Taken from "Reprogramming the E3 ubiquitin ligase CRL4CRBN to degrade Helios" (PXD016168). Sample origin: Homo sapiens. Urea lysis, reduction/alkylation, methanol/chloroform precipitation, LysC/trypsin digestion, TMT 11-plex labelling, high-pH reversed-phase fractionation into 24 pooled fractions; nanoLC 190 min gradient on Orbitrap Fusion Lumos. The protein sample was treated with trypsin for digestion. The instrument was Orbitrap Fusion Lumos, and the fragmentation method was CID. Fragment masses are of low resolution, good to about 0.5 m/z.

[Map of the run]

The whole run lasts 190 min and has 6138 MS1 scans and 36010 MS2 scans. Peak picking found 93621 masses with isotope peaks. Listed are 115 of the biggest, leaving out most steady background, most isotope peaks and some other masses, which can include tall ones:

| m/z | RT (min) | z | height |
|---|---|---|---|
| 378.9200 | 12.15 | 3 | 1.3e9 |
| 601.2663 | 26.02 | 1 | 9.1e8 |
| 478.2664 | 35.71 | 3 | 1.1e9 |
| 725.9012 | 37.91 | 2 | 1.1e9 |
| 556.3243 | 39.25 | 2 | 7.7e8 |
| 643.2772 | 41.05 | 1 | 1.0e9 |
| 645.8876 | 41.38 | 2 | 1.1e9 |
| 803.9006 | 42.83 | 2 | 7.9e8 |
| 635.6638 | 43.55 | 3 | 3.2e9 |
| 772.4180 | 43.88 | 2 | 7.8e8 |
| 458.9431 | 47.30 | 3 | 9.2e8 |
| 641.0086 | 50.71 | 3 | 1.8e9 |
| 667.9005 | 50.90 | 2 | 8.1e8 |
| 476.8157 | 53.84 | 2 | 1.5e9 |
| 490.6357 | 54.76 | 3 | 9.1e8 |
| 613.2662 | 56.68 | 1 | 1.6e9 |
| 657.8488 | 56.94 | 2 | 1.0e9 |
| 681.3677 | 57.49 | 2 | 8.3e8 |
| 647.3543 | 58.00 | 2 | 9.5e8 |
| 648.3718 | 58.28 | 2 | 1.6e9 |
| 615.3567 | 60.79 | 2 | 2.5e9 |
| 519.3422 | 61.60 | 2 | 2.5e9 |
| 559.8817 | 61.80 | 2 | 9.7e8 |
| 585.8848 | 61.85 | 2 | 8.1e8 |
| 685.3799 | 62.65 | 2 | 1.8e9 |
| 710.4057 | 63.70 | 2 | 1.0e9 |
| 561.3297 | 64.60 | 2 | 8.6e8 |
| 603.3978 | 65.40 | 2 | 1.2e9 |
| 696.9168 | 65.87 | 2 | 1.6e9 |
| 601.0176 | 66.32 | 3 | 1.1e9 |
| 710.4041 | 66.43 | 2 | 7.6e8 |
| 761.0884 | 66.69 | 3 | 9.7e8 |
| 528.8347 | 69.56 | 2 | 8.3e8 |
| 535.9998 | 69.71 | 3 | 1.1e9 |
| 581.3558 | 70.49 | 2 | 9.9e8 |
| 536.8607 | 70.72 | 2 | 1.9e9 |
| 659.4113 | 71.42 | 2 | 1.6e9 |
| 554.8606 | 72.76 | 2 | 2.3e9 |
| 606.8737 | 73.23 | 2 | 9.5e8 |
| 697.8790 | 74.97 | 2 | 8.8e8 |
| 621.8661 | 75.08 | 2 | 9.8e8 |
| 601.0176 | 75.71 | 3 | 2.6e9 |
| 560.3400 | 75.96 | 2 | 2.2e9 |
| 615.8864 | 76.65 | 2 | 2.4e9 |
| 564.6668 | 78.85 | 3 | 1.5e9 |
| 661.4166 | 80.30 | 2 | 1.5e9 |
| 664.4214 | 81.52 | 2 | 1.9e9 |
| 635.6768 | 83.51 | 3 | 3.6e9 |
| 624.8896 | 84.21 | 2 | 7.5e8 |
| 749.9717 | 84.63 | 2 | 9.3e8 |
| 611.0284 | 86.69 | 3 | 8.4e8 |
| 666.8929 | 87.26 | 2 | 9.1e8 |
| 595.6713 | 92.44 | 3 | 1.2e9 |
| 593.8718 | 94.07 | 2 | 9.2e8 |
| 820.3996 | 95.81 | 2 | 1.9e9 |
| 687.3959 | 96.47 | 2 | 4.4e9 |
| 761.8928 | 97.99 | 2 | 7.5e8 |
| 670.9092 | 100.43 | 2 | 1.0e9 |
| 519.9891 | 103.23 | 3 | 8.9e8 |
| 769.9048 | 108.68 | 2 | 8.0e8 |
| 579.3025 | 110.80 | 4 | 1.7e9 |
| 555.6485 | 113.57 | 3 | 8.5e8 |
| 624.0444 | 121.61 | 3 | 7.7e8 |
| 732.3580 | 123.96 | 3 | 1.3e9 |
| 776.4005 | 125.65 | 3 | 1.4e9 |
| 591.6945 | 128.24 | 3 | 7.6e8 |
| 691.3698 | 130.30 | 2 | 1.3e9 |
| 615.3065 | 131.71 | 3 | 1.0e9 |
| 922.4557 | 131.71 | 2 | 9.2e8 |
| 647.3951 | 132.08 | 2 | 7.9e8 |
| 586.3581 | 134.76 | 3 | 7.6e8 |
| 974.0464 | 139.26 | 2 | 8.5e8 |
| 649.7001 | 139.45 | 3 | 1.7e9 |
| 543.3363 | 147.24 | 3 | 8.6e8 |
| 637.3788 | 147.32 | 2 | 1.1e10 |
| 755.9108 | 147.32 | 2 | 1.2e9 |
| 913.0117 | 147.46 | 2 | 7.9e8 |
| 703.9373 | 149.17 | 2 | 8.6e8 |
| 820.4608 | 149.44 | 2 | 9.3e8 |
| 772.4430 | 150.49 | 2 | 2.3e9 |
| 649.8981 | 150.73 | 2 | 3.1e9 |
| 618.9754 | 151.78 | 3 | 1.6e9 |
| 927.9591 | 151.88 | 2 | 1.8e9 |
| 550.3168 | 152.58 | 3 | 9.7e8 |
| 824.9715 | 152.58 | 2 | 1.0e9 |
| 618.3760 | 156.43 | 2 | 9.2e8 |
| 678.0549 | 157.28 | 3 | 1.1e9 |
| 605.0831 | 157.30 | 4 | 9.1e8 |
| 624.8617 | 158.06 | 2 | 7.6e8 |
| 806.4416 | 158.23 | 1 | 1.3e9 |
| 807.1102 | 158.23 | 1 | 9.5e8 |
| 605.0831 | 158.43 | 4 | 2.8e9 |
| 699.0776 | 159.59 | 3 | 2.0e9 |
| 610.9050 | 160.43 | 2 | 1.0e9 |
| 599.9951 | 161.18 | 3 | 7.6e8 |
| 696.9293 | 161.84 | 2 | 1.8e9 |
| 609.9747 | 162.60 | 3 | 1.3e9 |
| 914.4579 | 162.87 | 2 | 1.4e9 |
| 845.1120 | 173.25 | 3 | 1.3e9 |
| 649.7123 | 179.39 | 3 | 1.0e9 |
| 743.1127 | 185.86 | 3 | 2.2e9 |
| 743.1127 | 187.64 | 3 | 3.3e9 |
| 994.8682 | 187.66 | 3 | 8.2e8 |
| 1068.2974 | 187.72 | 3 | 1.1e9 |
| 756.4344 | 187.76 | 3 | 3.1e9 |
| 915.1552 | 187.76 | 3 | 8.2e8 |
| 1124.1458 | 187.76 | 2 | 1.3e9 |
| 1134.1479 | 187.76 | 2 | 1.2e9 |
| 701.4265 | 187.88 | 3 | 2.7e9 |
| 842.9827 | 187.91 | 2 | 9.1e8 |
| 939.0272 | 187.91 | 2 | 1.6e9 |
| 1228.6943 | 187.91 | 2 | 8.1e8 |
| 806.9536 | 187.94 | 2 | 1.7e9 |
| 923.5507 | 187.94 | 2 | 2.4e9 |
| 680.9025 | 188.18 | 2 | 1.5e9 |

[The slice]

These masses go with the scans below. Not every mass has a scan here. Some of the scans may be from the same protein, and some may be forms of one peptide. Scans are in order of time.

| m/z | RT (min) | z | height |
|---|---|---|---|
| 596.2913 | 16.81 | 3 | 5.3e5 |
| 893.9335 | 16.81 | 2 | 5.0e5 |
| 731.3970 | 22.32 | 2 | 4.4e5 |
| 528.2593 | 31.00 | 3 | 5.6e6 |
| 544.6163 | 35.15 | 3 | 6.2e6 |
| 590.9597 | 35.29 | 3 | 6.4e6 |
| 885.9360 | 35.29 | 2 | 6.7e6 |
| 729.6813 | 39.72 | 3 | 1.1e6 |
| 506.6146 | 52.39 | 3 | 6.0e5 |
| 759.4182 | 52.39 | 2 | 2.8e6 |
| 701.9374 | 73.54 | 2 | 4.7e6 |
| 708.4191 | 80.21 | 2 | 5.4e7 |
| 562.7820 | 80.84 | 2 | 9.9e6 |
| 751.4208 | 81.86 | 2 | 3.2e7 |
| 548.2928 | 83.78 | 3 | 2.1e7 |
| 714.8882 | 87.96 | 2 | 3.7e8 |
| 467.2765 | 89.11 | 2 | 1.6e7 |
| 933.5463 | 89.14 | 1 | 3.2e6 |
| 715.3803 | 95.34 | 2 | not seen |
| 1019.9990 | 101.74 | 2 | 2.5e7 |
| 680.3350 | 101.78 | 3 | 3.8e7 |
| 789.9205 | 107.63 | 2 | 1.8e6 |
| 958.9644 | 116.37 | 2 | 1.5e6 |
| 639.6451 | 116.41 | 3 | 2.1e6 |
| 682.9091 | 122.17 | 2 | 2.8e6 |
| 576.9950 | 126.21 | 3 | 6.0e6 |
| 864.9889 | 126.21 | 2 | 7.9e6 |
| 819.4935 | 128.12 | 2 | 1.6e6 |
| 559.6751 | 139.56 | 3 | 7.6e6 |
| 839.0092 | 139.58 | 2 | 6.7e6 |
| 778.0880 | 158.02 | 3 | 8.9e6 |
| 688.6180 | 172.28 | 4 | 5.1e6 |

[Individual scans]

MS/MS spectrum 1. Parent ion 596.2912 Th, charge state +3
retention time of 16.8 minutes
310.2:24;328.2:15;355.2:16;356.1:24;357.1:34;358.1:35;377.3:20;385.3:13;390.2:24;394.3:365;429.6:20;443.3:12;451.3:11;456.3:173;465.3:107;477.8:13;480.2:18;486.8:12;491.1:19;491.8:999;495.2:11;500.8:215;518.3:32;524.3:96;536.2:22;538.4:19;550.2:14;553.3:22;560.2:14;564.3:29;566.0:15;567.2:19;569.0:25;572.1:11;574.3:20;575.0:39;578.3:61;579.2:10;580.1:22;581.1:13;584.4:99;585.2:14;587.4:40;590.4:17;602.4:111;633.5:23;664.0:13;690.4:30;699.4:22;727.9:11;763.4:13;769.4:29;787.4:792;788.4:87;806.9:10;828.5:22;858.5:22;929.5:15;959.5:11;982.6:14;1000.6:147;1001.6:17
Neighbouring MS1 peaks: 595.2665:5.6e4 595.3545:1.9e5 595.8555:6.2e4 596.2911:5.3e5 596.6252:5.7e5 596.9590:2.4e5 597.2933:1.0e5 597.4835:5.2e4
Explained peaks: y4 = 390.2, y6 = 518.3, y7 = 633.5, y8 = 690.4, y9 = 787.4, y9²⁺ = 394.3, y10 = 858.5, b1 = 377.3, b4 = 602.4, b6 = 828.5, b7²⁺ = 465.3, b8 = 1000.6, b8²⁺ = 500.8, y9-H2O = 769.4, b2-H2O = 456.3, b8-H2O²⁺ = 491.8, b10-H2O²⁺ = 569.0, b4-H2O or y13-H2O²⁺ = 584.4, y9 M+1 = 788.4, b8 M+1 = 1001.6
ID: [+229.1629]-M[+15.9949]PGAPETAPGDGAGASR, 0.99
Source protein: Rho-associated protein kinase 2 (ROCK2, O75116)

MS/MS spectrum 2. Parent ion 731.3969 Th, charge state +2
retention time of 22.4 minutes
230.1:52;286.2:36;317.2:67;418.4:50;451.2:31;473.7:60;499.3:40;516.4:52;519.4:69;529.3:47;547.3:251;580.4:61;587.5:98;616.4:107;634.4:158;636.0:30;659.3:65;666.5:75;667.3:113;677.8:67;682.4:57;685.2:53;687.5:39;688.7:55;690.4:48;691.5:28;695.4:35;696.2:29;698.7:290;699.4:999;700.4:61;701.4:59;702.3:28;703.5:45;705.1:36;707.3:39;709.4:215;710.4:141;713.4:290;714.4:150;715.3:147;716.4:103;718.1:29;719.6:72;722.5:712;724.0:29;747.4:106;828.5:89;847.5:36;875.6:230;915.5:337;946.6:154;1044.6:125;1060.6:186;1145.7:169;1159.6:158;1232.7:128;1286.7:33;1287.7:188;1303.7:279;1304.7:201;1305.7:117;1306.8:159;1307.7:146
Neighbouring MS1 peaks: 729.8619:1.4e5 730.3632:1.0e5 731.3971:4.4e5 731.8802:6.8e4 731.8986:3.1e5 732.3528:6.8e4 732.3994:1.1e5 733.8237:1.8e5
Explained peaks: y4 = 516.4, y5 = 587.5, y7 = 828.5, y8 = 915.5, y9 = 1044.6, y10 = 1145.7, b1 = 317.2, b2 = 418.4, b3 = 547.3, b4 = 634.4, b5 = 747.4, b6 = 875.6, b7 = 946.6, b8 = 1060.6, b9 = 1159.6, b10 = 1287.7, y2-NH3 = 286.2, y4-NH3 = 499.3, b3-H2O = 529.3, b4-H2O = 616.4, a3 = 519.4, a6 = 847.5, precursor-H2O²⁺ = 722.5
ID: [+229.1629]-STESLQANVQR, 0.99
Source protein: Large ribosomal subunit protein eL13 (RPL13, P26373)

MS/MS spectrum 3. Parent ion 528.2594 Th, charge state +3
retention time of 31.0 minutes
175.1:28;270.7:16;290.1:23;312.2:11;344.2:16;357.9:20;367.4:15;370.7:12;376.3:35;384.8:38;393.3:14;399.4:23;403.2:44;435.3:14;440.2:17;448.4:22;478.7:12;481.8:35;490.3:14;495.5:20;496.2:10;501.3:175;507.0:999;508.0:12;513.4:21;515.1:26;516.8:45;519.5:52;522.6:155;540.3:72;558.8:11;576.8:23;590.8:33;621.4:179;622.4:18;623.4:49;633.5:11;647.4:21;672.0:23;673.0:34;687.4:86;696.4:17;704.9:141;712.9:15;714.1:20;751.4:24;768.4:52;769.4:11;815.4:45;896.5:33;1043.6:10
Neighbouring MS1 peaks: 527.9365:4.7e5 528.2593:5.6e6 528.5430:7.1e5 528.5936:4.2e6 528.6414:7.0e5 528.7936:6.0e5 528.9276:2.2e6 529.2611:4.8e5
Explained peaks: y1 = 175.1, y2 = 290.1, y3 = 403.2, y4 = 540.3, y5 = 687.4, y6 = 815.4, y7²⁺ = 481.8, b1 = 393.3, b3 = 621.4, b4 = 768.4, b5 = 896.5, b7²⁺ = 590.8, b8²⁺ = 647.4, b9²⁺ = 704.9, y6-H2O²⁺ = 399.4, b4-NH3 = 751.4, b6-H2O²⁺ = 513.4, b3 M+1 = 622.4, b4 M+1 = 769.4
ID: [+229.1629]-YNNFQM[+15.9949]HLDR, 0.99
Source protein: Protein transport protein Sec24D (SEC24D, O94855)

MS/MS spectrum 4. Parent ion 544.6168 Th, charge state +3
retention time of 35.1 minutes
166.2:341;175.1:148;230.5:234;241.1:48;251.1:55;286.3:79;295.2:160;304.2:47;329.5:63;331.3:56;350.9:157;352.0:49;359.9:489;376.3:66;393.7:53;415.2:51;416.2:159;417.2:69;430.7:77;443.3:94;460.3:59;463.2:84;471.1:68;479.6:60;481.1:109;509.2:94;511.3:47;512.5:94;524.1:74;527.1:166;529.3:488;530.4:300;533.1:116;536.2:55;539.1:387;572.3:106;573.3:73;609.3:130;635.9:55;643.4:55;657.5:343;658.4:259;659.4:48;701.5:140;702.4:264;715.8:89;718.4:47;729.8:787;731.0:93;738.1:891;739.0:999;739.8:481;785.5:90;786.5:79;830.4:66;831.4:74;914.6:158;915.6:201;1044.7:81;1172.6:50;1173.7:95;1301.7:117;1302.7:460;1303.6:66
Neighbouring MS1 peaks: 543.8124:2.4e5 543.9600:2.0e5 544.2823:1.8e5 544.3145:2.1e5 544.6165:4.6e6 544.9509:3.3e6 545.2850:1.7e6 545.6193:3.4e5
Explained peaks: y1 = 175.1, y2 = 331.3, y2²⁺ = 166.2, y3 = 460.3, y3²⁺ = 230.5, y4²⁺ = 295.2, y5 = 718.4, y5²⁺ = 359.9, b1 = 416.2, b2 = 529.3, b3 = 657.5, b4 = 785.5, b5 = 914.6, b7 = 1172.6, b8 = 1301.7, b9²⁺ = 729.8, y3-NH3 = 443.3, y4-NH3 = 572.3, y5-H2O²⁺ = 350.9, y6-NH3 = 830.4, y6-H2O²⁺ = 415.2, b2-H2O = 511.3, precursor-H2O³⁺ = 539.1
ID: [+229.1629]-WLQQEEEERR, 0.99
Source protein: Inner centromere protein (INCENP, Q9NQS7)

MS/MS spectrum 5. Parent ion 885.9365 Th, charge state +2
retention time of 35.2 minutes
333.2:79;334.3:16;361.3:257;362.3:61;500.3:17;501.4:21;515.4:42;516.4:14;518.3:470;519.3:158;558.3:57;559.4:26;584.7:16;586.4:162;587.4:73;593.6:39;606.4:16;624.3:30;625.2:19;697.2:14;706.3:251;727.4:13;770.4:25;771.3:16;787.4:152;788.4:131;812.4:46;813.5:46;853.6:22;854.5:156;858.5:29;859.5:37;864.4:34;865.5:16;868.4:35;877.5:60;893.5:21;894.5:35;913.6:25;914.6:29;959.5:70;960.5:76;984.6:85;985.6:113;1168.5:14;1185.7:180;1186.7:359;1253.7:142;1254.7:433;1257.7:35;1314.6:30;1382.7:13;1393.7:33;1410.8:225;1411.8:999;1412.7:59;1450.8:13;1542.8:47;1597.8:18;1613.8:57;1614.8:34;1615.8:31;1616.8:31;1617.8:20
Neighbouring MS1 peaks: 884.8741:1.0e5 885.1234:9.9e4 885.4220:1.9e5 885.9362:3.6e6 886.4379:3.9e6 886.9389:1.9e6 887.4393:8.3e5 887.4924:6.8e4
Against scan 1, this peptide measures about 15.99 Da lighter. Shared peaks include that scan's y6, y9 and y10. Shifted by that mass: that scan's b1 to 361.3, b4 to 586.4, b6 to 812.4, b8 to 984.6.
Explained peaks: y6 = 518.3, y9 = 787.4, y10 = 858.5, y11 = 959.5, y13 = 1185.7, y16 = 1410.8, b1 = 361.3, b3 = 515.4, b4 = 586.4, b6 = 812.4, b7 = 913.6, b8 = 984.6, b11 = 1253.7, y6-H2O = 500.3, y6-NH3 = 501.4, y9-NH3 = 770.4, y16-NH3 = 1393.7, a4 = 558.3, b1 M+1 = 362.3, b3 M+1 = 516.4, y6 M+1 = 519.3, b4 M+1 = 587.4, y9-NH3 M+1 = 771.3
ID: [+229.1629]-MPGAPETAPGDGAGASR, 0.99
Source protein: Rho-associated protein kinase 2 (ROCK2, O75116)

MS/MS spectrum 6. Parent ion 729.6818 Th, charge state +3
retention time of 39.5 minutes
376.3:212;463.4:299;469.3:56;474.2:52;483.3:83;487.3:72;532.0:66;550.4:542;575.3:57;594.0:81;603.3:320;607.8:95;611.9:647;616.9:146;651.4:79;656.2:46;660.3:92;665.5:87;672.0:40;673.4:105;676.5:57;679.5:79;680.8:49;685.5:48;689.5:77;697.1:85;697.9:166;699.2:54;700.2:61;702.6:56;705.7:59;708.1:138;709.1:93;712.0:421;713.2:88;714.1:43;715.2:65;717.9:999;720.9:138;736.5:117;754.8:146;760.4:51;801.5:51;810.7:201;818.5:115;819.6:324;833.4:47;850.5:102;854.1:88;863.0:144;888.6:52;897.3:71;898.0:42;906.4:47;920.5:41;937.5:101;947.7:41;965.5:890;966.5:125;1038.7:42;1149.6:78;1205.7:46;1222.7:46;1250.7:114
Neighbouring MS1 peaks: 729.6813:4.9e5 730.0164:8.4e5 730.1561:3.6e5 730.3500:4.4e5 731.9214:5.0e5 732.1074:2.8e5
Explained peaks: y1 = 376.3, y2 = 463.4, y3 = 550.4, y4 = 679.5, y5 = 736.5, y6 = 850.5, y7 = 937.5, y8 = 1038.7, y10 = 1222.7, y10²⁺ = 611.9, y11²⁺ = 685.5, b2 = 487.3, b4 = 689.5, b5 = 818.5, b6 = 965.5, b6²⁺ = 483.3, b8 = 1149.6, b8²⁺ = 575.3, b9 = 1250.7, b12²⁺ = 754.8, b13²⁺ = 819.6, b14²⁺ = 863.0, b15²⁺ = 906.4, y7-NH3 = 920.5, y10-NH3 = 1205.7, y11-H2O²⁺ = 676.5, b9-H2O²⁺ = 616.9, b10-H2O²⁺ = 660.3, b13-H2O²⁺ = 810.7, b14-H2O²⁺ = 854.1, b6 M+1 = 966.5
ID: [+229.1629]-WASDEM[+15.9949]PSTSNGESSK[+229.1629], 0.99
Source protein: E3 ubiquitin-protein ligase RNF220 (RNF220, Q5VTB9)

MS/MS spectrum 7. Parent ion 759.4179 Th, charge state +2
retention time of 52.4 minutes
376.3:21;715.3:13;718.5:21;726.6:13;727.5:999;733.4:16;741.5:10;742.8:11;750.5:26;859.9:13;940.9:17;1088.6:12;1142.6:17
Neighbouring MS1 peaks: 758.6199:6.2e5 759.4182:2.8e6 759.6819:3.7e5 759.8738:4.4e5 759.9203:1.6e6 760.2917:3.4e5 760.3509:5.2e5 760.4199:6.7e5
Explained peaks: y1 = 376.3, b5 = 733.4, b8 = 1142.6, precursor-H2O²⁺ = 750.5
ID: [+229.1629]-SLSSEM[+15.9949]YVK[+229.1629], 0.90
Source protein: Coagulation factor V (F5, P12259)

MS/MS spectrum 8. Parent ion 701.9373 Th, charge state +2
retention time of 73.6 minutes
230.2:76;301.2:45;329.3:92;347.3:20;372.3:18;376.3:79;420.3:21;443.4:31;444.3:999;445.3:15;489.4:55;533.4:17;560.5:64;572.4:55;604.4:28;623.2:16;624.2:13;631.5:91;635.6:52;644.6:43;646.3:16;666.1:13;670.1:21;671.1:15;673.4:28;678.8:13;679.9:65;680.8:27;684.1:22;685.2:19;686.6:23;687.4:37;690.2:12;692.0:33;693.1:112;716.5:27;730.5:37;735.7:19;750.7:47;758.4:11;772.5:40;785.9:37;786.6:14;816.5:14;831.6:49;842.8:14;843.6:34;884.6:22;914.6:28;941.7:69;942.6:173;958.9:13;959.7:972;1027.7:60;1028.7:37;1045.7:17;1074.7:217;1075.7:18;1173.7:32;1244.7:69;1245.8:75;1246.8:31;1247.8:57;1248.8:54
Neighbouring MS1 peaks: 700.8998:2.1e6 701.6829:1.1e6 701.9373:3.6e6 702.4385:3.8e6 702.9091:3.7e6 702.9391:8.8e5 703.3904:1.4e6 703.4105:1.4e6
Explained peaks: y1 = 376.3, y2 = 489.4, y3 = 560.5, y5 = 772.5, b4 = 631.5, b6 = 843.6, b7 = 914.6, b8 = 1027.7, y6-NH3 = 884.6, a5 = 716.5, precursor-H2O²⁺ = 693.1, b8 M+1 = 1028.7
ID: [+229.1629]-GTNEIVAIK[+229.1629], 0.55

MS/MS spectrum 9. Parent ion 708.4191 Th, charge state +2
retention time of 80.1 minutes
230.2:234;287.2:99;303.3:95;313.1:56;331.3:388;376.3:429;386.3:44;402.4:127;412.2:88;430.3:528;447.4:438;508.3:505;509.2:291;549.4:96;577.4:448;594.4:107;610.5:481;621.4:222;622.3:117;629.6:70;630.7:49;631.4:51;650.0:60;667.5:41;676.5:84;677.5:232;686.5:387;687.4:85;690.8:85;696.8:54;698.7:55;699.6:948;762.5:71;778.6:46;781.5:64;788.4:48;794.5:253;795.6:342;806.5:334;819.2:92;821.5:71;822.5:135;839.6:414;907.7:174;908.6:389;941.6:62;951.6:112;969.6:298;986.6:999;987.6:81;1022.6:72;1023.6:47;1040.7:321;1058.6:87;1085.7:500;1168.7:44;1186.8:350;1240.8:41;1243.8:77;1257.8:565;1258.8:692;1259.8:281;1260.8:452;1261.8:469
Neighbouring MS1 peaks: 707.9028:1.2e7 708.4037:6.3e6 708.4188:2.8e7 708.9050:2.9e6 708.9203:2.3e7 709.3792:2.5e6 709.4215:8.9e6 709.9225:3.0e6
Explained peaks: y1 = 376.3, y2 = 447.4, y3 = 610.5, y5 = 839.6, y6 = 986.6, y7 = 1085.7, b1 = 331.3, b2 = 430.3, b3 = 577.4, b5 = 806.5, b6 = 969.6, b7 = 1040.7, y5-H2O = 821.5, y5-NH3 = 822.5, b2-H2O = 412.2, b5-H2O = 788.4, b6-H2O = 951.6, b7-H2O = 1022.6, a1 = 303.3, a2 = 402.4, a3 = 549.4, a4 = 677.5, a6 = 941.6, precursor-H2O²⁺ = 699.6, y6 M+1 = 987.6
ID: [+229.1629]-TVFQTYAK[+229.1629], 0.99
Source protein: Unhealthy ribosome biogenesis protein 2 homolog (URB2, Q14146)

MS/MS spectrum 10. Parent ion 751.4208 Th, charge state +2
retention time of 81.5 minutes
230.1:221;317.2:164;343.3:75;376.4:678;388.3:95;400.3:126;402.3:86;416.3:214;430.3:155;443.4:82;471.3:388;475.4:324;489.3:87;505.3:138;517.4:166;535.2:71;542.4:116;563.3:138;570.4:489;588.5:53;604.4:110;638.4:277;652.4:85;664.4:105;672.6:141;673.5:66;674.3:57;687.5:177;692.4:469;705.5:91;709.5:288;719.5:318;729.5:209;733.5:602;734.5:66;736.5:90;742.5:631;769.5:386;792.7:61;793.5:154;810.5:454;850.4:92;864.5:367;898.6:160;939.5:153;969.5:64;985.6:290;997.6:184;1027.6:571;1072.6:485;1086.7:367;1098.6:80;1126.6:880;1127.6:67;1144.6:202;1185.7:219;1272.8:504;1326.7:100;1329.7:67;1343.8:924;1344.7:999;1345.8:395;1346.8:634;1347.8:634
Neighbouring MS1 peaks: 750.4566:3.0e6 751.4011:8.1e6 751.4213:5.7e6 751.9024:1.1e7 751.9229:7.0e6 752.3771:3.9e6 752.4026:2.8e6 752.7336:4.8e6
Relative to scan 7, this peptide measures about 15.99 Da lighter. The peaks in common include scan 7's b5 and y1. Moved by the same mass: scan 7's b8 to 1126.6.
Explained peaks: y1 = 376.4, y2 = 475.4, y3 = 638.4, y4 = 769.5, y5 = 898.6, y6 = 985.6, y7 = 1072.6, y8 = 1185.7, b1 = 317.2, b2 = 430.3, b3 = 517.4, b4 = 604.4, b5 = 733.5, b6 = 864.5, b7 = 1027.6, b8 = 1126.6, a2 = 402.3, a3 = 489.3, a5 = 705.5, a8 = 1098.6, precursor-H2O²⁺ = 742.5, b5 M+1 = 734.5, b8 M+1 = 1127.6
ID: [+229.1629]-SLSSEMYVK[+229.1629], 0.99
Source protein: Coagulation factor V (F5, P12259)

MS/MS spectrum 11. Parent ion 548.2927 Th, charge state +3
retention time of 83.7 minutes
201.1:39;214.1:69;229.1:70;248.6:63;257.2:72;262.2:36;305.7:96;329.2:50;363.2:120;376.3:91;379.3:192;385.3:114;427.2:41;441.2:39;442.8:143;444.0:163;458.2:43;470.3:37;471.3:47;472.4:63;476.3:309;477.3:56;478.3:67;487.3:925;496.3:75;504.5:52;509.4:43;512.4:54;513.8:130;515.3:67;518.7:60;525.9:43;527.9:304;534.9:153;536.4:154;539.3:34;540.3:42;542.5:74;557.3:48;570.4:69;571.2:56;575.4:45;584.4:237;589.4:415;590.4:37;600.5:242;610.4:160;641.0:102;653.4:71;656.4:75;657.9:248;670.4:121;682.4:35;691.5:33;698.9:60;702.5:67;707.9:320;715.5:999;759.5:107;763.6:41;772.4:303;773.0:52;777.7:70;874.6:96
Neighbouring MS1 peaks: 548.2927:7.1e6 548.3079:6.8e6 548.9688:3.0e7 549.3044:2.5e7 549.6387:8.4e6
Explained peaks: y1 = 376.3, y3 = 610.4, y3²⁺ = 305.7, y6²⁺ = 487.3, y7³⁺ = 363.2, y8²⁺ = 600.5, y9²⁺ = 657.9, y10²⁺ = 715.5, y11²⁺ = 772.4, b2 = 214.1, b3 = 329.2, b5 = 557.3, b6 = 670.4, y2-NH3 = 496.3, y7-H2O²⁺ = 534.9, b4-NH3 = 427.2, b5-H2O = 539.3, b5-NH3 = 540.3, b6-NH3 = 653.4, b7²⁺ or y4²⁺ = 379.3, b8²⁺ or y5²⁺ = 444.0
ID: VNDDLISEFPHK[+229.1629], 0.99
Source protein: Disks large homolog 3 (DLG3, Q92796)

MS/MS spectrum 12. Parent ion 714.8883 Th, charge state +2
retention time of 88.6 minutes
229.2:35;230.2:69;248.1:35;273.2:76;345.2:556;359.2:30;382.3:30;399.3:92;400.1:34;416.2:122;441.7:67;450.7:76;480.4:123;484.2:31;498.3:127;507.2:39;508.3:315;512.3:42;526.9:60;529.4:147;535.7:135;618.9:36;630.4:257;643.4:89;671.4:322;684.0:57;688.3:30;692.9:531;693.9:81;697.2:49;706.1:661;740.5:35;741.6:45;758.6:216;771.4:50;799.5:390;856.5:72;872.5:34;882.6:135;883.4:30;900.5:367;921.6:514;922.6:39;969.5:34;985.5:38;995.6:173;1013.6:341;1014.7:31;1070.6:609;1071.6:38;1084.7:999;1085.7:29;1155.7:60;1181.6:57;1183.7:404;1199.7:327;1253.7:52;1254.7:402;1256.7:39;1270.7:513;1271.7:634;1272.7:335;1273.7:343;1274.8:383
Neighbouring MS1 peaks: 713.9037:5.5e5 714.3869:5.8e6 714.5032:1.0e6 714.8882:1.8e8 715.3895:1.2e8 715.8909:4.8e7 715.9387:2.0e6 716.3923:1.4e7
Explained peaks: y3 = 359.2, y4 = 416.2, y5 = 529.4, y6 = 630.4, y7 = 758.6, y8 = 921.6, y9 = 1084.7, b1 = 345.2, b2 = 508.3, b3 = 671.4, b4 = 799.5, b5 = 900.5, b6 = 1013.6, b7 = 1070.6, b8 = 1183.7, b9 = 1254.7, y2-NH3 = 229.2, y4-NH3 = 399.3, y5-NH3 = 512.3, y7-H2O = 740.5, y7-NH3 = 741.6, b5-H2O = 882.6, b6-H2O = 995.6, a2 = 480.4, a3 = 643.4, a4 = 771.4, a5 = 872.5, a8 = 1155.7, precursor-H2O²⁺ = 706.1, y4-NH3 M+1 = 400.1, y8 M+1 = 922.6, b6 M+1 = 1014.7, b7 M+1 = 1071.6, y9 M+1 = 1085.7
ID: [+229.1629]-DYYQTLGLAR, 0.99
Source protein: DnaJ homolog subfamily B member 1 (DNAJB1, P25685)

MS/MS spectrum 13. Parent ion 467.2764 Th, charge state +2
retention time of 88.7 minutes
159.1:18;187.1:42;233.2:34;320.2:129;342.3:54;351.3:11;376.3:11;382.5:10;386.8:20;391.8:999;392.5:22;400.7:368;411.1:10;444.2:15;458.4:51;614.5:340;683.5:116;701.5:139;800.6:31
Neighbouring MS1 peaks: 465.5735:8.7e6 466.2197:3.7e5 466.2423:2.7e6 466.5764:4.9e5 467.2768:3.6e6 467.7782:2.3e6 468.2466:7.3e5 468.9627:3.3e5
Explained peaks: y2 = 233.2, y3 = 320.2, b4 = 614.5, b5 = 701.5, b6 = 800.6, b5-H2O = 683.5, precursor-H2O²⁺ = 458.4
ID: [+229.1629]-TIGISVD, 0.99
Source protein: Large ribosomal subunit protein eL13 (RPL13, P26373)

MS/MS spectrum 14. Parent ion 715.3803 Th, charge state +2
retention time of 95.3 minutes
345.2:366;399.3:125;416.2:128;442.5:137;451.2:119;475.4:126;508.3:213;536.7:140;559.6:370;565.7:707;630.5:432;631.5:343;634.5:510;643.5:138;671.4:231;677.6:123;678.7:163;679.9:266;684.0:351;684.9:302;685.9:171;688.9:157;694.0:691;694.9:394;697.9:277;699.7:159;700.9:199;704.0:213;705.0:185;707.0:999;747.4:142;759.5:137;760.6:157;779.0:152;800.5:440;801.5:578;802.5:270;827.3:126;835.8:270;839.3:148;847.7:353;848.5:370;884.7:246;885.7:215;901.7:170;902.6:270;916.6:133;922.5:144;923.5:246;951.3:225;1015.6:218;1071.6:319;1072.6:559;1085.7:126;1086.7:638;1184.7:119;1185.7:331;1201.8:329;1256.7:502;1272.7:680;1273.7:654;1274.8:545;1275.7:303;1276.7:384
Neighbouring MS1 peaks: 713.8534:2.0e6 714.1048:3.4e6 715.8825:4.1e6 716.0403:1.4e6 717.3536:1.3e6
Against scan 12, this peptide measures about 0.98 Da heavier. The peaks in common include scan 12's b1, b2, b3, y4 and y6.
Explained peaks: y4 = 416.2, y6 = 630.5, y7 = 759.5, y8 = 922.5, y9 = 1085.7, b1 = 345.2, b2 = 508.3, b3 = 671.4, b4 = 800.5, b7 = 1071.6, b8 = 1184.7, y4-NH3 = 399.3, a3 = 643.5
ID: [+229.1629]-DYYQ[+0.9840]TLGLAR, 0.99
Source protein: DnaJ homolog subfamily B member 1 (DNAJB1, P25685)

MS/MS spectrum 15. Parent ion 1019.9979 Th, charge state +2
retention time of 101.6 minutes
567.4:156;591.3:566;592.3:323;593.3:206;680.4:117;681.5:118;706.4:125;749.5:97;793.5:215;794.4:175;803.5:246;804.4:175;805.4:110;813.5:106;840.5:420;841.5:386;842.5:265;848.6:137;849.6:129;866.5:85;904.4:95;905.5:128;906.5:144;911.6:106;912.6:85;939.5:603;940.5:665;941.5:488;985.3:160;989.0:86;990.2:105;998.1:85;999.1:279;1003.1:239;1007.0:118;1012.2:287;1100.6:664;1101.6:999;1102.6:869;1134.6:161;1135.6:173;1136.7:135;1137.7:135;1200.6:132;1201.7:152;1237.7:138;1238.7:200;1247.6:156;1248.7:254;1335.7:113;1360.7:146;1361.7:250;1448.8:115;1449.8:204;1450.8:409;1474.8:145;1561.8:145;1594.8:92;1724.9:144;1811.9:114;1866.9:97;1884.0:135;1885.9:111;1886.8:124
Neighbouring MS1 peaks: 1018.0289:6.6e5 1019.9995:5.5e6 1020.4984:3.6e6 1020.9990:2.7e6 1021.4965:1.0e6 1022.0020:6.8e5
Explained peaks: y6 = 591.3, y7 = 706.4, y8 = 803.5, y9 = 904.4, y11 = 1100.6, b3 = 567.4, b4 = 680.4, b5 = 840.5, b6 = 939.5, b8 = 1135.6, b11 = 1448.8, b8 M+1 = 1136.7
ID: [+229.1629]-SYSLC[+57.0215]VPVTPDAGC[+57.0215]GAR, 0.99
Source protein: UMP-CMP kinase 2, mitochondrial (CMPK2, Q5EBM0)

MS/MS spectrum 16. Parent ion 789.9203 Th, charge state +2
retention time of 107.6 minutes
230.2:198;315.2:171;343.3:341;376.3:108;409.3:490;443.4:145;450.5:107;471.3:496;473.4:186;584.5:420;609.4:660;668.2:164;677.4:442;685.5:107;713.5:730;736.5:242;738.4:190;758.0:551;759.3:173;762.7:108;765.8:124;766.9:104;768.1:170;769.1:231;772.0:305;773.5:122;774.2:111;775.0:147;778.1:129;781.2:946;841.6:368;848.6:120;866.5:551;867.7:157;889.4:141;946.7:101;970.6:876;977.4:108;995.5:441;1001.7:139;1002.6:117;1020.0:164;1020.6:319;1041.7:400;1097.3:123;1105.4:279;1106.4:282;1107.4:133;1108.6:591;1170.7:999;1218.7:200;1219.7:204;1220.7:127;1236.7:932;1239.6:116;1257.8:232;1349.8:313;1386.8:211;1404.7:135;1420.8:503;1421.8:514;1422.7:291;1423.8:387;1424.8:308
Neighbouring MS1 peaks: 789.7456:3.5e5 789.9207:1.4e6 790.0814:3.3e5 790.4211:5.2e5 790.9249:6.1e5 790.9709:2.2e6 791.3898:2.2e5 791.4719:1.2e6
Explained peaks: y3 = 409.3, y5 = 609.4, y6 = 738.4, y7 = 866.5, y8 = 995.5, y9 = 1108.6, y10 = 1236.7, b1 = 343.3, b2 = 471.3, b3 = 584.5, b4 = 713.5, b5 = 841.6, b6 = 970.6, b7 = 1041.7, b8 = 1170.7, b9 = 1257.8, b10 = 1404.7, y7-H2O = 848.6, y10-H2O = 1218.7, y10-NH3 = 1219.7, b9-H2O = 1239.6, b10-H2O = 1386.8, a1 = 315.2, a2 = 443.4, a4 = 685.5, precursor-H2O²⁺ = 781.2, y10-NH3 M+1 = 1220.7
ID: [+229.1629]-LQLEQEAESFR, 0.99
Source protein: Cysteine/serine-rich nuclear protein 1 (CSRNP1, Q96S65)

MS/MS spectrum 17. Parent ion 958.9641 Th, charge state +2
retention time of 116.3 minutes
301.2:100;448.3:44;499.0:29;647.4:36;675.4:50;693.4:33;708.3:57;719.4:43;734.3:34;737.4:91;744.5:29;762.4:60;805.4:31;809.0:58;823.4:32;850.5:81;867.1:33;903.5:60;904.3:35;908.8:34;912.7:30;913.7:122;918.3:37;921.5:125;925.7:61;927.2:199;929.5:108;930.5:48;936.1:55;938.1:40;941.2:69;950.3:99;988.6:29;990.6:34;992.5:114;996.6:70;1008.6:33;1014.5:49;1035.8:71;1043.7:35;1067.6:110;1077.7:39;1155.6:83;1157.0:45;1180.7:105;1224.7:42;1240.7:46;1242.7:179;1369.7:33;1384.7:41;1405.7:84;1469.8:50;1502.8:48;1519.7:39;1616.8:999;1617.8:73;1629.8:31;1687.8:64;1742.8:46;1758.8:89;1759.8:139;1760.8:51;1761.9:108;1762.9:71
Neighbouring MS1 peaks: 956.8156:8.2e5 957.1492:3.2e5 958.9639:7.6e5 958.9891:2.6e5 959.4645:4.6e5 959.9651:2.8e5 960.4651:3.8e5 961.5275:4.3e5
Explained peaks: y3 = 448.3, y5 = 737.4, y6 = 850.5, y7 = 921.5, y8 = 992.5, y9 = 1155.6, y10 = 1242.7, y11 = 1405.7, y12 = 1519.7, y13 = 1616.8, y13²⁺ = 809.0, b1 = 301.2, b4 = 675.4, b5 = 762.4, b6 = 925.7, b7 = 996.6, b8 = 1067.6, b9 = 1180.7, b11 = 1469.8, b12 = 1629.8, b13 = 1742.8, y5-H2O = 719.4, y7-H2O = 903.5, y10-H2O = 1224.7, y12-NH3 = 1502.8, b5-H2O = 744.5, a4 = 647.4, precursor-H2O²⁺ = 950.3, y7-H2O M+1 = 904.3, y13 M+1 = 1617.8
ID: [+229.1629]-APNYSYAALC[+57.0215]EC[+57.0215]LR, 0.99
Source protein: NudC domain-containing protein 1 (NUDCD1, Q96RS6)

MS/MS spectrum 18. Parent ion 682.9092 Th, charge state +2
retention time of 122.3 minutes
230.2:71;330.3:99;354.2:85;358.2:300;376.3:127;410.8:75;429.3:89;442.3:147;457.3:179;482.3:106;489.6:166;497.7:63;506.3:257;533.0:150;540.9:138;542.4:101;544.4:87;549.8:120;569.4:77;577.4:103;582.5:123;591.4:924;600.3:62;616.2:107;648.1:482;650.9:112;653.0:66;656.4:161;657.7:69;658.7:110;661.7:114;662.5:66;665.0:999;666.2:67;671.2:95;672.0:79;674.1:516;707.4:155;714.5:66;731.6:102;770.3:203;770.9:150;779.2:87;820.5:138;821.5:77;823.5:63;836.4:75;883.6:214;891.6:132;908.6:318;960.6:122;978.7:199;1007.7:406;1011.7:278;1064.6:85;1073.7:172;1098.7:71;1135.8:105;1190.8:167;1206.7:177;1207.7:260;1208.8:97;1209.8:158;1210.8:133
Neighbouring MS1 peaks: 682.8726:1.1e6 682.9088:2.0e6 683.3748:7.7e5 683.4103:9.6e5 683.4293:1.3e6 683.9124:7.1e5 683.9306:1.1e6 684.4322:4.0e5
Explained peaks: y8 = 908.6, y9 = 1007.7, b1 = 358.2, b2 = 457.3, b3 = 544.4, b4 = 707.4, b5 = 820.5, b6 = 891.6, b7 = 978.7, b9 = 1190.8, b7-H2O = 960.6, b8-H2O = 1073.7, a1 = 330.3, a2 = 429.3, precursor-H2O²⁺ = 674.1
ID: [+229.1629]-QVSYLASIVR, 0.99
Source protein: Ectopic P granules protein 5 homolog (EPG5, Q9HCE0)

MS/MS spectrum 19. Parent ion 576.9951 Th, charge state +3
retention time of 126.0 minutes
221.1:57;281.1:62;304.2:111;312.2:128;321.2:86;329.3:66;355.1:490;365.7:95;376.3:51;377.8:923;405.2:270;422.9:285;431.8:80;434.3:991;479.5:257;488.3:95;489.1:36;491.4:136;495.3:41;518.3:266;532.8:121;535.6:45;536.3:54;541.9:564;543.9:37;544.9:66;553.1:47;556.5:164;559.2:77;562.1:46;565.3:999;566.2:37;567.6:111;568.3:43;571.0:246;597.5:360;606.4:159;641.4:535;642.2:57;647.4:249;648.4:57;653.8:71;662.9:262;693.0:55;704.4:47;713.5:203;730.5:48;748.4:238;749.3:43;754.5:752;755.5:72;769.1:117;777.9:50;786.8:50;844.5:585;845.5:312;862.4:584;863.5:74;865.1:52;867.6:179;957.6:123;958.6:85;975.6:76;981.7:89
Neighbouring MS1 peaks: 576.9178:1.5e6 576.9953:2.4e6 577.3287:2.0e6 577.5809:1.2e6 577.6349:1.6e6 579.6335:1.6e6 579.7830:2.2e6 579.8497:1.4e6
Explained peaks: y2 = 304.2, y3 = 405.2, y4 = 518.3, y5 = 647.4, y6 = 748.4, y7 = 862.4, y7²⁺ = 431.8, y8 = 975.6, y8²⁺ = 488.3, y9²⁺ = 544.9, b1 = 329.3, b4 = 641.4, b4²⁺ = 321.2, b5 = 754.5, b5²⁺ = 377.8, b6 = 867.6, b6²⁺ = 434.3, b7 = 981.7, b7²⁺ = 491.4, b8²⁺ = 541.9, b9²⁺ = 606.4, b10²⁺ = 662.9, b11²⁺ = 713.5, b12²⁺ = 777.9, y6-H2O²⁺ = 365.7, y7-H2O²⁺ = 422.9, y8-H2O²⁺ = 479.5, b3-H2O = 495.3, b8-H2O²⁺ = 532.8, b9-H2O²⁺ = 597.5, b11-H2O²⁺ = 704.4, b12-H2O²⁺ = 769.1, precursor-H2O³⁺ = 571.0, b4 M+1 = 642.2, y5 M+1 = 648.4, y6 M+1 = 749.3, b5 M+1 = 755.5, y7 M+1 = 863.5
ID: [+229.1629]-VPSQLLNTELTER, 0.99
Source protein: Peroxidasin homolog (PXDN, Q92626)

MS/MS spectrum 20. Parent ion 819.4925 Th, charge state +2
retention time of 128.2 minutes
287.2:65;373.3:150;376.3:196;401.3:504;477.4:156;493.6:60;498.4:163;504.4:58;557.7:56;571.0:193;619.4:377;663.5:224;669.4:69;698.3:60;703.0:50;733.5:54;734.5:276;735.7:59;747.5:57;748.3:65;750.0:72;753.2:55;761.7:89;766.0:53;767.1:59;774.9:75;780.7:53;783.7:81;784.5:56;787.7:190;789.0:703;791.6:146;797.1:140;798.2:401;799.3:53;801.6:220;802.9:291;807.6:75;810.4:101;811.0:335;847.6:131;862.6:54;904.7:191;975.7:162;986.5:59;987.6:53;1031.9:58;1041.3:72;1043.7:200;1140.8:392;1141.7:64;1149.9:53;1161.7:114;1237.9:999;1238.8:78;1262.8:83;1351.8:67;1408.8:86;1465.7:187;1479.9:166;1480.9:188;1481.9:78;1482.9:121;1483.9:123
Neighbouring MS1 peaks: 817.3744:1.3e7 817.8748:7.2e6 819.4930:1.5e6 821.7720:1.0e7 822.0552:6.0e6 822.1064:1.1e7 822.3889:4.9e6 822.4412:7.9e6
Explained peaks: y1 = 376.3, y2 = 477.4, y3 = 663.5, y4 = 734.5, y5 = 847.6, y7 = 1043.7, y8 = 1140.8, y8²⁺ = 571.0, y9 = 1237.9, y9²⁺ = 619.4, y10 = 1351.8, b1 = 287.2, b2 = 401.3, b3 = 498.4, b6 = 791.6, b7 = 904.7, b8 = 975.7, b9 = 1161.7, b10 = 1262.8, a2 = 373.3, precursor-H2O²⁺ = 810.4, y8 M+1 = 1141.7, y9 M+1 = 1238.8
ID: [+229.1629]-GNPPPVIAWTK[+229.1629], 0.99
Source protein: Peroxidasin homolog (PXDN, Q92626)

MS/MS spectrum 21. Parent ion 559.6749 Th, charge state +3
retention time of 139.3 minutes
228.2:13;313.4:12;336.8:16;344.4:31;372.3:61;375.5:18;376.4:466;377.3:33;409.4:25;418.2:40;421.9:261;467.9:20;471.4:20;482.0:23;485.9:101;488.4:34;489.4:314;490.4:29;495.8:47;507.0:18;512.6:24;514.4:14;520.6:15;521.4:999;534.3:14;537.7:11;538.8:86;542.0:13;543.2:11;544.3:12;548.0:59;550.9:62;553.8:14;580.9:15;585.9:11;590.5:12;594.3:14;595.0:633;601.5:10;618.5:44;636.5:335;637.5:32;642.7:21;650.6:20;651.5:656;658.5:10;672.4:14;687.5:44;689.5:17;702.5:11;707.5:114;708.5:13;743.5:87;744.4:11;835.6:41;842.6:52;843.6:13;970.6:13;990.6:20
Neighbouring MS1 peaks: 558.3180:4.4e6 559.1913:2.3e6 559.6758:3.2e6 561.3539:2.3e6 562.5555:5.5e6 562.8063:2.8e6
Explained peaks: y1 = 376.4, y2 = 489.4, y3 = 636.5, y4 = 707.5, y5 = 835.6, y6²⁺ = 467.9, y8²⁺ = 538.8, b6 = 743.5, b6²⁺ = 372.3, b7 = 842.6, b7²⁺ = 421.9, b8²⁺ = 485.9, b9²⁺ = 521.4, b10²⁺ = 595.0, b11²⁺ = 651.5, y2-H2O = 471.4, y3-H2O = 618.5, y1 M+1 = 377.3, y2 M+1 = 490.4, y4 M+1 = 708.5, b6 M+1 = 744.4, b7 M+1 = 843.6
ID: [+229.1629]-GVQSAAVQAFLK[+229.1629], 0.99
Source protein: Protein SPT2 homolog (SPTY2D1, Q68D10)

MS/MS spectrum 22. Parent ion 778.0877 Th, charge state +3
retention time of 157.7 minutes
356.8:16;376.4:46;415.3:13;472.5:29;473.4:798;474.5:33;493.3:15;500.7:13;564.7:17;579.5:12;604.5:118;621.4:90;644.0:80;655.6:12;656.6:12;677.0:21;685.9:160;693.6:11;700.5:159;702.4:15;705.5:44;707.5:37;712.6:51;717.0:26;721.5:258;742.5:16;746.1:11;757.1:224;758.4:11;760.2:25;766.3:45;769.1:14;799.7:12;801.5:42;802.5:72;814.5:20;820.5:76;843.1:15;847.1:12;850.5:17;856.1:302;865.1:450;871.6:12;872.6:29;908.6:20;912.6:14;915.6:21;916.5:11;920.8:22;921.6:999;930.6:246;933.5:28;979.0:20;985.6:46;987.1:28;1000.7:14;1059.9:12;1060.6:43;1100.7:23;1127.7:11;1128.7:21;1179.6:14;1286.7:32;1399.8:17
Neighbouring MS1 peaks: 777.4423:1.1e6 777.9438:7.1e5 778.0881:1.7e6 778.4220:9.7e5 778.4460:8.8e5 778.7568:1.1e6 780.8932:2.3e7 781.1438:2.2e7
Explained peaks: y1 = 376.4, y2 = 473.4, y3 = 604.5, y4 = 705.5, y5 = 820.5, y6 = 933.5, b5 = 801.5, b6 = 872.6, b7 = 985.6, b8 = 1100.7, b10 = 1286.7, b10²⁺ = 644.0, b11 = 1399.8, b11²⁺ = 700.5, b12²⁺ = 757.1, b13²⁺ = 814.5, b14²⁺ = 865.1, b15²⁺ = 930.6, y5-H2O = 802.5, y6-H2O = 915.6, b14-H2O²⁺ = 856.1, b15-H2O²⁺ = 921.6, y2 M+1 = 474.5, y6-H2O M+1 = 916.5
ID: [+229.1629]-ESQQVALDGELLDTMPK[+229.1629], 0.99
Source protein: Ectopic P granules protein 5 homolog (EPG5, Q9HCE0)

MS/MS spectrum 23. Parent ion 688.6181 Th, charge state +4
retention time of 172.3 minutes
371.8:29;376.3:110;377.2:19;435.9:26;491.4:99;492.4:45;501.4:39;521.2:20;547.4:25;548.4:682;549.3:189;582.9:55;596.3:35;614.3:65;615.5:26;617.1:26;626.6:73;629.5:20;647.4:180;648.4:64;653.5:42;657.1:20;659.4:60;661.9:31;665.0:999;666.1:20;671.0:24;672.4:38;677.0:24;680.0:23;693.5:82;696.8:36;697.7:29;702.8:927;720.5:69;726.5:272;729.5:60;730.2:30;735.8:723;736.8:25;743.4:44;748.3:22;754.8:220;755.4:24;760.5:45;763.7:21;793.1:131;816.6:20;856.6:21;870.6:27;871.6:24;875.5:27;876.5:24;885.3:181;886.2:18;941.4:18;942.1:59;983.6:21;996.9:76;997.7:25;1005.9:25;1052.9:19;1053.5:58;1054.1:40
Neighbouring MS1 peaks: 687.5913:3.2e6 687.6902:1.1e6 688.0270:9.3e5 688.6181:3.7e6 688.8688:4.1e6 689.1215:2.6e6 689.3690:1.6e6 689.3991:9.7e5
Explained peaks: y1 = 376.3, y2 = 491.4, y3 = 548.4, y4 = 647.4, y5 = 760.5, y6 = 875.5, y12²⁺ = 856.6, y13²⁺ = 885.3, b3 = 501.4, b4 = 614.3, b6 = 870.6, b7 = 983.6, b12²⁺ = 816.6, b15³⁺ = 665.0, b16³⁺ = 702.8, b17³⁺ = 735.8, b19³⁺ = 793.1, y1 M+1 = 377.2, y3 M+1 = 549.3, b4 M+1 = 615.5, y4 M+1 = 648.4
ID: [+229.1629]-ATVLQQLGWMHHNMDLVGDK[+229.1629], 0.99
Source protein: Histone demethylase UTY (UTY, O14607)

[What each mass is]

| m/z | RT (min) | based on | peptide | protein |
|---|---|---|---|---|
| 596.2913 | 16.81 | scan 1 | [+229.1629]-M[+15.9949]PGAPETAPGDGAGASR | ROCK2 |
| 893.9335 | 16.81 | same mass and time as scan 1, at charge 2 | [+229.1629]-M[+15.9949]PGAPETAPGDGAGASR | ROCK2 |
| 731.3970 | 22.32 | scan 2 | [+229.1629]-STESLQANVQR | RPL13 |
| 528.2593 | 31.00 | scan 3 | [+229.1629]-YNNFQM[+15.9949]HLDR | SEC24D |
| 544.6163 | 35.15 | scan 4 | [+229.1629]-WLQQEEEERR | INCENP |
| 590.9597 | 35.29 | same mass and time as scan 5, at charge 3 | [+229.1629]-MPGAPETAPGDGAGASR | ROCK2 |
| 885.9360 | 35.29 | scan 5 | [+229.1629]-MPGAPETAPGDGAGASR | ROCK2 |
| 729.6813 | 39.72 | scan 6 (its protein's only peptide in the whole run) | [+229.1629]-WASDEM[+15.9949]PSTSNGESSK[+229.1629] | RNF220 (rests on one peptide) |
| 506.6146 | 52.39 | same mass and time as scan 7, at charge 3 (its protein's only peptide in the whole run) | [+229.1629]-SLSSEM[+15.9949]YVK[+229.1629] | F5 (rests on one peptide) |
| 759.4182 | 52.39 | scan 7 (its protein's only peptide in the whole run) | [+229.1629]-SLSSEM[+15.9949]YVK[+229.1629] | F5 (rests on one peptide) |
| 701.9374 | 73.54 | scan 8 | [+229.1629]-GTNEIVAIK[+229.1629] (uncertain) | - |
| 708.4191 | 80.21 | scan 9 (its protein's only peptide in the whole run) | [+229.1629]-TVFQTYAK[+229.1629] | URB2 (rests on one peptide) |
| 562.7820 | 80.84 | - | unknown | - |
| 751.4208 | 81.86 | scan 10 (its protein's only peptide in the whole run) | [+229.1629]-SLSSEMYVK[+229.1629] | F5 (rests on one peptide) |
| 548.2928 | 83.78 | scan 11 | VNDDLISEFPHK[+229.1629] | DLG3 |
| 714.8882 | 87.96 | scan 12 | [+229.1629]-DYYQTLGLAR | DNAJB1 |
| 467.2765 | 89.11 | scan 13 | [+229.1629]-TIGISVD | RPL13 |
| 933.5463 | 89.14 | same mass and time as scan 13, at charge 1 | [+229.1629]-TIGISVD | RPL13 |
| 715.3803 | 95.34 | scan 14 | [+229.1629]-DYYQ[+0.9840]TLGLAR | DNAJB1 |
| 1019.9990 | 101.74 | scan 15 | [+229.1629]-SYSLC[+57.0215]VPVTPDAGC[+57.0215]GAR | CMPK2 |
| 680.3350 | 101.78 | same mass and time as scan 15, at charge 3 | [+229.1629]-SYSLC[+57.0215]VPVTPDAGC[+57.0215]GAR | CMPK2 |
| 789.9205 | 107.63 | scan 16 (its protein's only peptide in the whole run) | [+229.1629]-LQLEQEAESFR | CSRNP1 (rests on one peptide) |
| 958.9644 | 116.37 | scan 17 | [+229.1629]-APNYSYAALC[+57.0215]EC[+57.0215]LR | NUDCD1 |
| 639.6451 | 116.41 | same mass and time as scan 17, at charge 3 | [+229.1629]-APNYSYAALC[+57.0215]EC[+57.0215]LR | NUDCD1 |
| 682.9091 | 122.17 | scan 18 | [+229.1629]-QVSYLASIVR | EPG5 |
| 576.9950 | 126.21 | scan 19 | [+229.1629]-VPSQLLNTELTER | PXDN |
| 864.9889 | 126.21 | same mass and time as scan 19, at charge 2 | [+229.1629]-VPSQLLNTELTER | PXDN |
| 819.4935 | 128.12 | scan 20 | [+229.1629]-GNPPPVIAWTK[+229.1629] | PXDN |
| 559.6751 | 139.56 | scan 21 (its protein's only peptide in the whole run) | [+229.1629]-GVQSAAVQAFLK[+229.1629] | SPTY2D1 (rests on one peptide) |
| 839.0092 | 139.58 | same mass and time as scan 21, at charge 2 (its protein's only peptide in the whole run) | [+229.1629]-GVQSAAVQAFLK[+229.1629] | SPTY2D1 (rests on one peptide) |
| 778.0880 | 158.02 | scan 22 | [+229.1629]-ESQQVALDGELLDTMPK[+229.1629] | EPG5 |
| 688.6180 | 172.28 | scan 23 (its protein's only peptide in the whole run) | [+229.1629]-ATVLQQLGWMHHNMDLVGDK[+229.1629] | UTY (rests on one peptide) |

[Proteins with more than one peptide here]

- Scans 2 and 13: 2 peptides of Large ribosomal subunit protein eL13 (RPL13, P26373). These scans cover residues 93-99 and 106-116 of its 211 residues.
- Scans 18 and 22: 2 peptides of Ectopic P granules protein 5 homolog (EPG5, Q9HCE0). These scans cover residues 946-955 and 1555-1571 of its 2579 residues.
- Scans 19 and 20: 2 peptides of Peroxidasin homolog (PXDN, Q92626). These scans cover residues 458-468 and 1130-1142 of its 1479 residues.